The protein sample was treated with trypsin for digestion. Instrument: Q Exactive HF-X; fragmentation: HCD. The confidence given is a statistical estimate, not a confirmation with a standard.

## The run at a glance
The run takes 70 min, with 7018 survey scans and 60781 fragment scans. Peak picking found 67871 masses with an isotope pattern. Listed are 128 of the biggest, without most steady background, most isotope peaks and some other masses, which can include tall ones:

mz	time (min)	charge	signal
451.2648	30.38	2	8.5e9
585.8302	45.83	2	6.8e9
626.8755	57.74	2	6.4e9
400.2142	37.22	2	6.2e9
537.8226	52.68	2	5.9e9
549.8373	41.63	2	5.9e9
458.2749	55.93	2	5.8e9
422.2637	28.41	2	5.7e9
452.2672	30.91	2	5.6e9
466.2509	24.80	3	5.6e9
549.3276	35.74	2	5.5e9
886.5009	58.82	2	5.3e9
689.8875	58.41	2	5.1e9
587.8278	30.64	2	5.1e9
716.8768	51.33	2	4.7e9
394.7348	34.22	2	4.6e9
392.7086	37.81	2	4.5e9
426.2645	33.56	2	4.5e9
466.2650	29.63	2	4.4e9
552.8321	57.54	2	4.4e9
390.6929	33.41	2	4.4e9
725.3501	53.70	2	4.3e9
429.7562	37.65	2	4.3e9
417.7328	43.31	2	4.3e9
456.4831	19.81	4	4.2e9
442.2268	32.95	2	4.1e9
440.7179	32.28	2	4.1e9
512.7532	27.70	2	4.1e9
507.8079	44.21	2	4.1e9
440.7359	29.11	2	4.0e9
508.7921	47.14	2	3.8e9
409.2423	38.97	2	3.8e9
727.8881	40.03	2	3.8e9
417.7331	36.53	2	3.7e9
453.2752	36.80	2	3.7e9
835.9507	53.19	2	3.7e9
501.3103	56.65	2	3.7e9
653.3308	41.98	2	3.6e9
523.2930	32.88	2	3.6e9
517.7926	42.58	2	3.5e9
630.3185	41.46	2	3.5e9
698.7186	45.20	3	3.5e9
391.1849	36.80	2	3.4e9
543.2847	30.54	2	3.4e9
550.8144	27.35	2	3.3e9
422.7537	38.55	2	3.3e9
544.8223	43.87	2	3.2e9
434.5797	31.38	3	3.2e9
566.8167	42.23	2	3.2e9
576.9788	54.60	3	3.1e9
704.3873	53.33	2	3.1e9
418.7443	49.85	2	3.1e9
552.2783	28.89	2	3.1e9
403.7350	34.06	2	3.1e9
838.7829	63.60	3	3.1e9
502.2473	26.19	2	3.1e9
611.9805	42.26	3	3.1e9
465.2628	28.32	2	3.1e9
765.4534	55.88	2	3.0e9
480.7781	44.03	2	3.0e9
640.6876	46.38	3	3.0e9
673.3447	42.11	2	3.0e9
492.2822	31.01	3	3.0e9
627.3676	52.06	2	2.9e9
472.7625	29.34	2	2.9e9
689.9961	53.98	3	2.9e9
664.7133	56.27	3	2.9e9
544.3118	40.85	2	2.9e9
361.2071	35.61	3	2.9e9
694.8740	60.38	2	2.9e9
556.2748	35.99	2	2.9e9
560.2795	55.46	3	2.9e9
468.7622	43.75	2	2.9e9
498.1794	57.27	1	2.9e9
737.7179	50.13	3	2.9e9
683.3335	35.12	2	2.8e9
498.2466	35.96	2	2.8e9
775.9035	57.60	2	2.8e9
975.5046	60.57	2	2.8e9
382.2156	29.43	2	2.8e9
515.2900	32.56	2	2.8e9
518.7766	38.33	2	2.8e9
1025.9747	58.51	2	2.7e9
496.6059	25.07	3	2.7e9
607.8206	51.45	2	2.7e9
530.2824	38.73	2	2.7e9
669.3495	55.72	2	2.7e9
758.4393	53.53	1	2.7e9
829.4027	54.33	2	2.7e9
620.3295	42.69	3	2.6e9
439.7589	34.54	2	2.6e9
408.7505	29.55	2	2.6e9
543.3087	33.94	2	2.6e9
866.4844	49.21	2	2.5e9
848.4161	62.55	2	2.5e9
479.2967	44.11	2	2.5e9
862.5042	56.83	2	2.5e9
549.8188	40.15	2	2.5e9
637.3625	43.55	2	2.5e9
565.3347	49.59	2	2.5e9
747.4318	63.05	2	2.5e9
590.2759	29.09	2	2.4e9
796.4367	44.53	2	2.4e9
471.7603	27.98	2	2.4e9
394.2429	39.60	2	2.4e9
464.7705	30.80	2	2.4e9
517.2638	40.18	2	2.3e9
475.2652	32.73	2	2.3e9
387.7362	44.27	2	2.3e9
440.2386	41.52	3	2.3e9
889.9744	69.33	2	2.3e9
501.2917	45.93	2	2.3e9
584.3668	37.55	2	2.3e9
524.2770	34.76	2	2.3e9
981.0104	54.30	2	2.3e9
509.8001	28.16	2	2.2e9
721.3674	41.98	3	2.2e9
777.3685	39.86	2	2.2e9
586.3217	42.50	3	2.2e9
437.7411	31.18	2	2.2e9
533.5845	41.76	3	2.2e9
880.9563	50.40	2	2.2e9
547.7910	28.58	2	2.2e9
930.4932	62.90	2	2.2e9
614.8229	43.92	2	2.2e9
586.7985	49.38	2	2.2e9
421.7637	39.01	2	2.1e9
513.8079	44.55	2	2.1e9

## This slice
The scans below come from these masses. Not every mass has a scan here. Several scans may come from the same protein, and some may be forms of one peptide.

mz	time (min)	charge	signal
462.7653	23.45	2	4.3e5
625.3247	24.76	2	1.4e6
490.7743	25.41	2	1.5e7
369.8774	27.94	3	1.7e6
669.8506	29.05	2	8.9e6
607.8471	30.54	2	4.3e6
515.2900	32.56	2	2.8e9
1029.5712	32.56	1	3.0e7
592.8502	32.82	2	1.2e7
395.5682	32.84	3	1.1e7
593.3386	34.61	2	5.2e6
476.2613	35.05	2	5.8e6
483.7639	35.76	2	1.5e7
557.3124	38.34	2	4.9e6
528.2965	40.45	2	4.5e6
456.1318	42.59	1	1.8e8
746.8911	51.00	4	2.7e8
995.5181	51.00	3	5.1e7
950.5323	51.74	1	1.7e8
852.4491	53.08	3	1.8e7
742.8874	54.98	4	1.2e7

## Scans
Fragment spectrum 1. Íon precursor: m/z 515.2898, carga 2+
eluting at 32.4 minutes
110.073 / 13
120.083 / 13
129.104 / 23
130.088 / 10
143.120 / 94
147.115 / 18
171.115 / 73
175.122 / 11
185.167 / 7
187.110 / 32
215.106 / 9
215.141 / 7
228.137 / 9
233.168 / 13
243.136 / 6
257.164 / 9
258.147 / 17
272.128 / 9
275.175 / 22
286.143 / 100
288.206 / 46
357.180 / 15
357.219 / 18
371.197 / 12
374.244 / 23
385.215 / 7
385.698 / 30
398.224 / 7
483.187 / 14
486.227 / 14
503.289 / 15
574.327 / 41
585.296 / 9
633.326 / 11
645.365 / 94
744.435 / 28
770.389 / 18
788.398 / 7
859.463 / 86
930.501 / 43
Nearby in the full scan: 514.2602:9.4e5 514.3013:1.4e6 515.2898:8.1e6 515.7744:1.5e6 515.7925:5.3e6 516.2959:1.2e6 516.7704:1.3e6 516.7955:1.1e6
Annotation: y1 at 147.12; y2 at 275.18; y3 at 374.24; y4 at 503.29; y5 at 574.33; y6 at 645.37; y7 at 744.44; y8 at 859.46; y9 at 930.50; b2 at 171.12; b3 at 286.14; b4 at 385.22; y1-H2O at 129.10; y1-NH3 at 130.09; y2-H2O at 257.16; y3-NH3 at 357.22; a2 at 143.12; a3 at 258.15; internal DV-CO at 187.11; internal DV at 215.11; internal VQ at 228.14; internal AAE at 272.13; internal EVQ at 357.18; internal VAAE at 371.20
Rank 1: VADVAAEVQK 99%

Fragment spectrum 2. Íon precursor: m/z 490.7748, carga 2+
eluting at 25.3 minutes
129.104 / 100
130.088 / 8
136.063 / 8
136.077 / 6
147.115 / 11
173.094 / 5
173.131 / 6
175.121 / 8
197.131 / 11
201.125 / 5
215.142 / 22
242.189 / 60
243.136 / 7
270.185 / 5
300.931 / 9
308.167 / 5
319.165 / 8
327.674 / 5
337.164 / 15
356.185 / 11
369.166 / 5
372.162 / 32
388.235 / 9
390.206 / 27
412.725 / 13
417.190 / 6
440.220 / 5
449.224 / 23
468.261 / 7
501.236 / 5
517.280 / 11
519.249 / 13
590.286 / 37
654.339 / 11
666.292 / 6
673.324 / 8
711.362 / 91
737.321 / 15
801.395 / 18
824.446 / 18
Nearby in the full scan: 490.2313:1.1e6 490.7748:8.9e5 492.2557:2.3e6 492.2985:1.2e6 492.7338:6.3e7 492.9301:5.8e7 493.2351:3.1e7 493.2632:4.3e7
Annotation: y1 at 175.12; y4 at 388.24; y5 at 517.28; y6 at 654.34; y6^2+ at 327.67; y7 at 711.36; y7^2+ at 356.19; y8 at 824.45; y8^2+ at 412.73; b2 at 270.19; a1 at 129.10; a2 at 242.19
Rank 1: [Carbamidomethyl]-VIGHEGVGR 80%

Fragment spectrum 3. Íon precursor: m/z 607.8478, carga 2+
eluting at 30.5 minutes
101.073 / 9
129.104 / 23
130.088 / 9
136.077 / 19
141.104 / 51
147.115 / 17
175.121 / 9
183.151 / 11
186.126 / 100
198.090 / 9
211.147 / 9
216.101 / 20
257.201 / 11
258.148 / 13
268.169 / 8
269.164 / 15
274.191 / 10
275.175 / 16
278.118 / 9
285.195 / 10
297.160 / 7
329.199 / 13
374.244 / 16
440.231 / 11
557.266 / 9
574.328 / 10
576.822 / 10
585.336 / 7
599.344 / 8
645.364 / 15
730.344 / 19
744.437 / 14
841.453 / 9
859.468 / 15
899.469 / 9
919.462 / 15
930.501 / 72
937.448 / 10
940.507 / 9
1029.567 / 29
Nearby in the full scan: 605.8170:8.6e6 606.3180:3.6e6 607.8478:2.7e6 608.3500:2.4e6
Compared with scan 1, the neutral mass is about 185.12 Da heavier. Recurring here: scan 1's y1, y2, y3, y5, y6, y7, y8 and y9.
Annotation: y1 at 147.12; y2 at 275.18; y3 at 374.24; y5 at 574.33; y6 at 645.36; y7 at 744.44; y8 at 859.47; y9 at 930.50; y10 at 1029.57; b1 at 186.13; b2 at 285.20; b8 at 841.45; y1-H2O at 129.10; y1-NH3 at 130.09; y2-NH3 at 258.15; b2-NH3 at 268.17; a2 at 257.20; imm. Q at 101.07
Rank 1: [Carbamidomethyl]-KVADVAAEVQK 80%; alternatively K[Carbamidomethyl]VADVAAEVQK 10%

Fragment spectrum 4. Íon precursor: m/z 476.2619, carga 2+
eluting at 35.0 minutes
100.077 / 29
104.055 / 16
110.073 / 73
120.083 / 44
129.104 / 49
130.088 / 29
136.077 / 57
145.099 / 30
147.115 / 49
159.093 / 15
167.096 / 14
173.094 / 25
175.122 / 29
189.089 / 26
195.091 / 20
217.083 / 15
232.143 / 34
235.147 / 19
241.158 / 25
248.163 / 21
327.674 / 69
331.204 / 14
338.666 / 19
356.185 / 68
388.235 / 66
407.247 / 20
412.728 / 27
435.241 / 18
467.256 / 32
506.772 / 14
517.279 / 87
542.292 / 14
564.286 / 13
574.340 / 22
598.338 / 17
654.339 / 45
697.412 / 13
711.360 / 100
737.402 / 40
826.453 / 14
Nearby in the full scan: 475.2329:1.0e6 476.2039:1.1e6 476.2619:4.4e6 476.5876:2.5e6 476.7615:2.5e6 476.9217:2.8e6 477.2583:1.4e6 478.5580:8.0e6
Annotation: y1 at 175.12; y2 at 232.14; y4 at 388.24; y5 at 517.28; y6 at 654.34; y6^2+ at 327.67; y7 at 711.36; y7^2+ at 356.19; y8^2+ at 412.73; b2 at 241.16; b4 at 435.24; b5 at 564.29; a1 at 100.08; a4 at 407.25; precursor-H2O^2+ at 467.26; internal GH-CO at 167.10; internal GH at 195.09; imm. H at 110.07
Rank 1: [Formyl]-VIGHEGVGR 85%

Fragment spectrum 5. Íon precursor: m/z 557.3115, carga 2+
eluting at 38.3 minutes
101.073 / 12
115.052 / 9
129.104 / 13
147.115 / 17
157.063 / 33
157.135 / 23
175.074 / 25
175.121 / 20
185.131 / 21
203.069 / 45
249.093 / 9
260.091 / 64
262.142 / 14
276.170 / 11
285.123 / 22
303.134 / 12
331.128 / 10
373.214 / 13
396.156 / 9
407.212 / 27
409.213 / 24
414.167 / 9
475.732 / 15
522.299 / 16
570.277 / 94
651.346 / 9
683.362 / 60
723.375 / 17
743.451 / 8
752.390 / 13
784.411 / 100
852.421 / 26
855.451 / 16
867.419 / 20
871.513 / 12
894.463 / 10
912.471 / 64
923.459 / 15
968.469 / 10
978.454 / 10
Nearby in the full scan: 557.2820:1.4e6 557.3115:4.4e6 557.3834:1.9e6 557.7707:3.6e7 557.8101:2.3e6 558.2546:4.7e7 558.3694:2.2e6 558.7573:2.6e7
Annotation: y1 at 175.12; y6 at 743.45; y8 at 871.51; a1 at 101.07
Rank 1: [Carbamidomethyl]-ANGAEVLINR 40%

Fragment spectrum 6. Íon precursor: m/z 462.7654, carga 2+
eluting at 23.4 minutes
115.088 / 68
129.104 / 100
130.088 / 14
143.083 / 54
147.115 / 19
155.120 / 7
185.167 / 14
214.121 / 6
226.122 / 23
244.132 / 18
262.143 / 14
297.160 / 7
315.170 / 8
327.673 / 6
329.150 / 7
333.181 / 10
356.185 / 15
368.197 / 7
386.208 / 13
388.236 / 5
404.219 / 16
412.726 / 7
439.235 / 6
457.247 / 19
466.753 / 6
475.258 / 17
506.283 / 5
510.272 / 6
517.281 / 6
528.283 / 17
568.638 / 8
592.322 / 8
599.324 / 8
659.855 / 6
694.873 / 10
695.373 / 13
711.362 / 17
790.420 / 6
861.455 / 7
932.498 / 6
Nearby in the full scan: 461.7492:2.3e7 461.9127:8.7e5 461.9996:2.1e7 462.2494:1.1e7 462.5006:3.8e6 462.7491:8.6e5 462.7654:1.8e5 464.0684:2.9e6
Annotation: y4 at 388.24; y5 at 517.28; y6^2+ at 327.67; y7 at 711.36; y7^2+ at 356.19; y8^2+ at 412.73; b6^2+ at 297.16; a2 at 185.17
Rank 1: VIGHEGVGR isolated at M+1 90%

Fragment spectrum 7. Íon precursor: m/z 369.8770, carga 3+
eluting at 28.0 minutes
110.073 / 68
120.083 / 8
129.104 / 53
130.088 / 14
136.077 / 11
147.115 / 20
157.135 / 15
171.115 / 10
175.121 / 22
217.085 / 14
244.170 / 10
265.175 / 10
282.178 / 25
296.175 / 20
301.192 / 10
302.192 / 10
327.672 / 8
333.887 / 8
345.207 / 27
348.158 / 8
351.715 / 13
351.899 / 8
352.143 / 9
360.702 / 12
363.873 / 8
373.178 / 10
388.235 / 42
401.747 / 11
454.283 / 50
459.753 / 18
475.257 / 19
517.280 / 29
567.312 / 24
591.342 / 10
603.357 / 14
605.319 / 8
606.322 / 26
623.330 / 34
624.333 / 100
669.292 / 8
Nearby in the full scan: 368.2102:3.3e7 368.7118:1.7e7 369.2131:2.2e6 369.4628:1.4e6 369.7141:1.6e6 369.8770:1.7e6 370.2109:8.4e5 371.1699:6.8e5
Annotation: y1 at 175.12; y4 at 388.24; y5 at 517.28; y6^2+ at 327.67; b4 at 454.28; b5 at 591.34; b5^2+ at 296.18; precursor-H2O^3+ at 363.87; imm. H at 110.07
Rank 1: [Formyl]-RVIGHEGVGR 30%

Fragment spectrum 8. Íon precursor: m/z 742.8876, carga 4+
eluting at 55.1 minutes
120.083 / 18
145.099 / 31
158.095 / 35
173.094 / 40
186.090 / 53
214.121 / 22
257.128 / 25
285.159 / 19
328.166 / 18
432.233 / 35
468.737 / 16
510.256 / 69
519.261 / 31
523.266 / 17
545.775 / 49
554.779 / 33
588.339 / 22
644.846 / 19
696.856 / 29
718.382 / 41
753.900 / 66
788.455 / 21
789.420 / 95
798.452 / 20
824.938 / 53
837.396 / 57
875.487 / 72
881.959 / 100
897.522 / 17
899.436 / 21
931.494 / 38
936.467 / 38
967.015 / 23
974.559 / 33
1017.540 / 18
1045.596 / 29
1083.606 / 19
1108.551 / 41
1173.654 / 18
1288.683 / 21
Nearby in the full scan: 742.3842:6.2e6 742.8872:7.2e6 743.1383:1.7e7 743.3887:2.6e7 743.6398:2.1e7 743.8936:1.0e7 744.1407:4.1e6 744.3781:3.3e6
Annotation: y4 at 432.23; y5 at 588.34; y7 at 788.46; y8 at 875.49; y9 at 974.56; y10 at 1045.60; y11 at 1173.65; y12 at 1288.68; y12^2+ at 644.85; y13^2+ at 718.38; y14^2+ at 753.90; y15^2+ at 789.42; y16^2+ at 824.94; y17^2+ at 881.96; y18^2+ at 931.49; y19^2+ at 967.02; y20^2+ at 1017.54; b2 at 173.09; b6 at 523.27; b11-NH3^2+ at 510.26; b12-NH3^2+ at 545.78; a2 at 145.10; internal NA-CO at 158.10; internal NA at 186.09; internal VN at 214.12; internal NAA at 257.13; internal AVN at 285.16; internal NAAA at 328.17; imm. F at 120.08
Rank 1: ATGGVHNAQVTAVNAAAFDQAVSSLRPMGK 90%

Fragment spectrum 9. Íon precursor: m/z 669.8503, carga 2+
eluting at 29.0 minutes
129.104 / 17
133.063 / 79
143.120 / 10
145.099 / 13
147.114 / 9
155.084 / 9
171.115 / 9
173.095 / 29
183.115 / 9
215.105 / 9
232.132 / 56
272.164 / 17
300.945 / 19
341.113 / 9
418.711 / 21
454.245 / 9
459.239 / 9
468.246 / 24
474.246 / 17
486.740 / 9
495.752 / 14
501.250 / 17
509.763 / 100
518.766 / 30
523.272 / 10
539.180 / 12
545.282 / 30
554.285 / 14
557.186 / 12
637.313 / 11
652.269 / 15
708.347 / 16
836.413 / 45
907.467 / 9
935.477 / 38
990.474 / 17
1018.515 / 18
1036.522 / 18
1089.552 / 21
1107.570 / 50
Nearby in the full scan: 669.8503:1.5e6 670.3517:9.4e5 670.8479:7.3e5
Annotation: y1 at 133.06; y2 at 232.13; b2 at 173.10; b6 at 523.27; b7 at 637.31; b8 at 708.35; b9 at 836.41; b9^2+ at 418.71; b10 at 935.48; b10^2+ at 468.25; b11 at 1036.52; b11^2+ at 518.77; b12 at 1107.57; b12^2+ at 554.29; y2-NH3 at 215.11; b2-H2O at 155.08; b10-H2O^2+ at 459.24; b11-H2O at 1018.52; b11-H2O^2+ at 509.76; b12-H2O at 1089.55; b12-H2O^2+ at 545.28; a2 at 145.10; internal AV-CO at 143.12; internal AV at 171.12; internal VTA at 272.16
Rank 1: ATGGVHNAQVTAVN 99%

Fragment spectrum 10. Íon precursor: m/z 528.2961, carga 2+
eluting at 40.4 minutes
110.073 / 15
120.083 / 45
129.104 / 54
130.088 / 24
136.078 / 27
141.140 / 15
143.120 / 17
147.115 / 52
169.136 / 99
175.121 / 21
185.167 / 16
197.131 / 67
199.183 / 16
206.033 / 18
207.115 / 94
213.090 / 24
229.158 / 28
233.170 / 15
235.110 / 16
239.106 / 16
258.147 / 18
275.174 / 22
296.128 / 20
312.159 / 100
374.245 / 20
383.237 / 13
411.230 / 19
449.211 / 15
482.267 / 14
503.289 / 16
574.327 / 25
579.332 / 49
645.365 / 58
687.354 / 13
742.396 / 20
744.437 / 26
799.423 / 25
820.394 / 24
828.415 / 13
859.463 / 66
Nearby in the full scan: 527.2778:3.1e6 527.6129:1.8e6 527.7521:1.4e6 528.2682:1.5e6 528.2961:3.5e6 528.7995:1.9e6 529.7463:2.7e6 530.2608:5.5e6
Against scan 1, the neutral mass is about 26.01 Da heavier. The peaks in common include scan 1's y1, y2, y3, y4, y5, y6, y7 and y8. Shifted by that mass: that scan's b2 to 197.13, b3 to 312.16, b4 to 411.23.
Annotation: y1 at 147.12; y2 at 275.17; y3 at 374.25; y4 at 503.29; y5 at 574.33; y6 at 645.37; y7 at 744.44; y8 at 859.46; b2 at 197.13; b3 at 312.16; b4 at 411.23; b5 at 482.27; y1-H2O at 129.10; y1-NH3 at 130.09; y2-NH3 at 258.15; a2 at 169.14
Rank 1: [Delta:H(2)C(2)]-VADVAAEVQK 90%

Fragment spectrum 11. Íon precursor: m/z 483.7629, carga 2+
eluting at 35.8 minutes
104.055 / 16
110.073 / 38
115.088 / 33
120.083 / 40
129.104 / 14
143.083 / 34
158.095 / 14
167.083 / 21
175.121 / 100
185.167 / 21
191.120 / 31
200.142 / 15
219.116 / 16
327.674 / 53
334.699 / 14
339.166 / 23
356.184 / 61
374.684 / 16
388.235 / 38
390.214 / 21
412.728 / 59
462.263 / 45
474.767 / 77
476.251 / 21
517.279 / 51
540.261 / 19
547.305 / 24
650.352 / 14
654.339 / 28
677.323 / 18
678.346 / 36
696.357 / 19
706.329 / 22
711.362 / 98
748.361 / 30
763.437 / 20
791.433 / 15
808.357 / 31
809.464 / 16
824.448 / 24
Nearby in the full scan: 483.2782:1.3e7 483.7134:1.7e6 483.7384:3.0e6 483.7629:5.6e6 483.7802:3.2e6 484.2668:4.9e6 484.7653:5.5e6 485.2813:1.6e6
Compared with scan 4, the neutral mass is about 15.00 Da heavier. Shared peaks include that scan's y1, y4, y5, y6, y6^2+, y7, y7^2+ and y8^2+.
Annotation: y1 at 175.12; y4 at 388.24; y5 at 517.28; y6 at 654.34; y6^2+ at 327.67; y7 at 711.36; y7^2+ at 356.18; y8 at 824.45; y8^2+ at 412.73; b1 at 143.08; y1-NH3 at 158.10; a1 at 115.09; imm. H at 110.07
Rank 1: [Carbamyl]-VIGHEGVGR 90%

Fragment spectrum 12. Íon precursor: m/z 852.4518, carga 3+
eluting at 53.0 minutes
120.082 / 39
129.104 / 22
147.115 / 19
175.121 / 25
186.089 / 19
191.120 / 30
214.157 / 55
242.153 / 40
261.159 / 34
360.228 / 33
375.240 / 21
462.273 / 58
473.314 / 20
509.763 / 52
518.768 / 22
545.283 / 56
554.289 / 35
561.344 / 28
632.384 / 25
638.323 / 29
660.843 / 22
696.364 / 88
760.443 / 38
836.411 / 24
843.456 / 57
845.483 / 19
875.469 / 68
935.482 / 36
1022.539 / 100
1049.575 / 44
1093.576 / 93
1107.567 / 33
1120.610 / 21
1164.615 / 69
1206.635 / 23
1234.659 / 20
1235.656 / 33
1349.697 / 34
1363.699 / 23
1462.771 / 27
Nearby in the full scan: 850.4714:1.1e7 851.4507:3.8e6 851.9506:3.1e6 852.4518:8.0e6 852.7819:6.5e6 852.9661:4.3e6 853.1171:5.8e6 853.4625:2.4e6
Against scan 9, the neutral mass is about 1216.65 Da heavier. Recurring here: that scan's b9, b10, b11^2+, b12 and b12^2+. Moved by the same mass: scan 9's y1 to 1349.70 (y13 here).
Annotation: y1 at 175.12; y3 at 375.24; y4 at 462.27; y5 at 561.34; y6 at 632.38; y7 at 760.44; y8 at 875.47; y9 at 1022.54; y10 at 1093.58; y11 at 1164.62; y12 at 1235.66; y13 at 1349.70; b9 at 836.41; b10 at 935.48; b11^2+ at 518.77; b12 at 1107.57; b12^2+ at 554.29; b13 at 1206.64; b14^2+ at 660.84; b15^2+ at 696.36; b11-H2O^2+ at 509.76; b12-H2O^2+ at 545.28; internal NA at 186.09; imm. F at 120.08
Rank 1: ATGGVHNAQVTAVNAAAFDQAVSSLR 99%

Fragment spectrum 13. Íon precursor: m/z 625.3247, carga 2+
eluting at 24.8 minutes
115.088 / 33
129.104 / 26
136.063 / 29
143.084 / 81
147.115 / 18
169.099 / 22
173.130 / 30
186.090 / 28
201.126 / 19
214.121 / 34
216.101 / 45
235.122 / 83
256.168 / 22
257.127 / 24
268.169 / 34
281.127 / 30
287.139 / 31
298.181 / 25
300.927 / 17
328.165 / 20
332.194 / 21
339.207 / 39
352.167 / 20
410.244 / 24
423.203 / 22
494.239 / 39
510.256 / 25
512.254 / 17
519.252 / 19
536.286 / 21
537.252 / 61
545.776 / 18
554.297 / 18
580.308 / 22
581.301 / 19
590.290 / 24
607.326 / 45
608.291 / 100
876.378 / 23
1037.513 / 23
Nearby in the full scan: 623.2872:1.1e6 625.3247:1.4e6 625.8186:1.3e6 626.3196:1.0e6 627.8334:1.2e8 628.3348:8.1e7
Annotation: no ion series assigned
Rank 1: no confident match

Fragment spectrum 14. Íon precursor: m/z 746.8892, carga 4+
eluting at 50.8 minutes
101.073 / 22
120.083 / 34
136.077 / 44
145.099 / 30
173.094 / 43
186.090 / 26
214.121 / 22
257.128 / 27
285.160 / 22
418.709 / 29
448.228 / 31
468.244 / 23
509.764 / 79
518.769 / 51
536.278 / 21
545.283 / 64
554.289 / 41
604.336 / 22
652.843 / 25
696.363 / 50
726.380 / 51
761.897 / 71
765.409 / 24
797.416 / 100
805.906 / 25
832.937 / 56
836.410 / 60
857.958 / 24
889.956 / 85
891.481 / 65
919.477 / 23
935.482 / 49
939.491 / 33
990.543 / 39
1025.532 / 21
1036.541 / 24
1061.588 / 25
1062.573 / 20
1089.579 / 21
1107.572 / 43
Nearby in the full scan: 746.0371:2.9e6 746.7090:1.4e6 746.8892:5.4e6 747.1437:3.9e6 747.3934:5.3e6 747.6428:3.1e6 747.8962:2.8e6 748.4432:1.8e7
Compared with scan 8, this peptide measures about 16.01 Da heavier. The peaks in common include that scan's b2. Moved by the same mass: scan 8's y4 to 448.23, y5 to 604.34, y8 to 891.48, y9 to 990.54, y10 to 1061.59.
Annotation: y4 at 448.23; y5 at 604.34; y8 at 891.48; y9 at 990.54; y10 at 1061.59; y12^2+ at 652.84; y13^2+ at 726.38; y14^2+ at 761.90; y15^2+ at 797.42; y16^2+ at 832.94; y17^2+ at 889.96; y18^2+ at 939.49; y20^2+ at 1025.53; b2 at 173.09; b9 at 836.41; b9^2+ at 418.71; b10 at 935.48; b10^2+ at 468.24; b11^2+ at 518.77; b12 at 1107.57; b12^2+ at 554.29; b15^2+ at 696.36; y17-CH4SO^2+ at 857.96; b11-H2O^2+ at 509.76; b12-H2O^2+ at 545.28; a2 at 145.10; internal NA at 186.09; internal VN at 214.12; internal NAA at 257.13; internal AVN at 285.16; imm. Q at 101.07; imm. F at 120.08
Rank 1: ATGGVHNAQVTAVNAAAFDQAVSSLRPM[Oxidation]GK 99%

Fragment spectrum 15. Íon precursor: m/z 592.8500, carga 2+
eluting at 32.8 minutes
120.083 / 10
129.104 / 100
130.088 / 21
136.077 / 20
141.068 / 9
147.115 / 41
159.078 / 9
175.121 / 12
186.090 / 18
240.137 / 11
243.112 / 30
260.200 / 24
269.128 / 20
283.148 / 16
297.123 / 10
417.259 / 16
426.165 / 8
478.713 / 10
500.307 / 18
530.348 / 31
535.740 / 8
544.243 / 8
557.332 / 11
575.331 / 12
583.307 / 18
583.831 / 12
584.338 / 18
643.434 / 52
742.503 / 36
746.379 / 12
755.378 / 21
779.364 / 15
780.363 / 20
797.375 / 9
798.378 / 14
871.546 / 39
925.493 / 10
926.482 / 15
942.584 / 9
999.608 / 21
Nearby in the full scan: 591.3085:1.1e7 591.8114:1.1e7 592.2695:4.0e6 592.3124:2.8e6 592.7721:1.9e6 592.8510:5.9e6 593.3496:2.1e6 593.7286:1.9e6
Annotation: y1 at 147.12; y3 at 417.26; y4 at 530.35; y5 at 643.43; y6 at 742.50; y7 at 871.55; y8 at 942.58; y9 at 999.61; y9^2+ at 500.31; y10^2+ at 557.33; b2 at 186.09; b3 at 243.11; y1-H2O at 129.10; y1-NH3 at 130.09; b4-NH3 at 297.12; b5-NH3 at 426.17; precursor-NH3^2+ at 584.34
Rank 1: ANGAEVLINRK 99%

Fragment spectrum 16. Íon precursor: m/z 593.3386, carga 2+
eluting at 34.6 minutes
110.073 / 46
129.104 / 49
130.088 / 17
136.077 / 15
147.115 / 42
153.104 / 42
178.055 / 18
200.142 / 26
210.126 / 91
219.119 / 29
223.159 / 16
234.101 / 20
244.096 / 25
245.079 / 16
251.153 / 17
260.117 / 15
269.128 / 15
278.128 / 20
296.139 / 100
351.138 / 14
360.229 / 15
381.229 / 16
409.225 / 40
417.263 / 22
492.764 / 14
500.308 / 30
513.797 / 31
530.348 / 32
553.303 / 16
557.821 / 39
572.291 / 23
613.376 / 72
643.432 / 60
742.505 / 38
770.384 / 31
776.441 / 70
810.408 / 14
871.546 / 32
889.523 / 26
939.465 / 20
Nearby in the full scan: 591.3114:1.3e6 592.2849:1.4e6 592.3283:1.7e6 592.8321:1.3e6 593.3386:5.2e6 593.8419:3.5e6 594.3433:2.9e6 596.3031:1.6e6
Against scan 15, the neutral mass is about 0.98 Da heavier. Shared peaks include scan 15's y1, y3, y4, y5, y6, y7 and y9^2+. Moved by the same mass, divided by the ion's charge: that scan's b3 to 244.10, y10^2+ to 557.82.
Annotation: y1 at 147.12; y3 at 417.26; y4 at 530.35; y5 at 643.43; y6 at 742.51; y7 at 871.55; y9^2+ at 500.31; y10^2+ at 557.82; b3 at 244.10; y1-H2O at 129.10; y1-NH3 at 130.09
Rank 1: AN[Deamidated]GAEVLINRK 99%
Likely co-fragmented peptide: GTHIYPGVNVK (2+, m/z 592.82): b3 at 296.14; y3 at 360.23; b4 at 409.23; b5 at 572.29; y6 at 613.38; y7 at 776.44; y8 at 889.52

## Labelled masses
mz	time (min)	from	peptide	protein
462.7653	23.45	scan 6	VIGHEGVGR isolated at M+1	adhP
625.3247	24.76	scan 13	unknown	-
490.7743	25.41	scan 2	[Carbamidomethyl]-VIGHEGVGR (uncertain)	adhP, if the peptide is right
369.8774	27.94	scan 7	[Formyl]-RVIGHEGVGR (only a guess)	adhP, if the peptide is right
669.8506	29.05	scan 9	ATGGVHNAQVTAVN	adhP
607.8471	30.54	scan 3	[Carbamidomethyl]-KVADVAAEVQK (site uncertain)	adhP
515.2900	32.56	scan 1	VADVAAEVQK	adhP
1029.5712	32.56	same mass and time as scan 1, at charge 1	VADVAAEVQK	adhP
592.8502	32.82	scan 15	ANGAEVLINRK	adhP
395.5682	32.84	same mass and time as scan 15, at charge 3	ANGAEVLINRK	adhP
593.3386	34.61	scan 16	AN[Deamidated]GAEVLINRK	adhP
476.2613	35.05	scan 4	[Formyl]-VIGHEGVGR	adhP
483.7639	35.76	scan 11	[Carbamyl]-VIGHEGVGR	adhP
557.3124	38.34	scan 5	[Carbamidomethyl]-ANGAEVLINR (only a guess)	adhP, if the peptide is right
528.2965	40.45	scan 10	[Delta:H(2)C(2)]-VADVAAEVQK	adhP
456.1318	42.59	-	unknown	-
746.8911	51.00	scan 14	ATGGVHNAQVTAVNAAAFDQAVSSLRPM[Oxidation]GK	adhP
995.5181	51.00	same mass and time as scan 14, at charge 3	ATGGVHNAQVTAVNAAAFDQAVSSLRPM[Oxidation]GK	adhP
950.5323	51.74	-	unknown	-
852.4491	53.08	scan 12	ATGGVHNAQVTAVNAAAFDQAVSSLR	adhP
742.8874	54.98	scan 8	ATGGVHNAQVTAVNAAAFDQAVSSLRPMGK	adhP

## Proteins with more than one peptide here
- Scans 1, 3, 4, 6, 8, 9, 10, 11, 12, 14, 15 and 16: 7 peptides of Alcohol dehydrogenase (adhP, A0AB35G155). These scans cover residues 67-75 and 217-268 of its 351 residues. Scans 2, 5 and 7 may belong here too.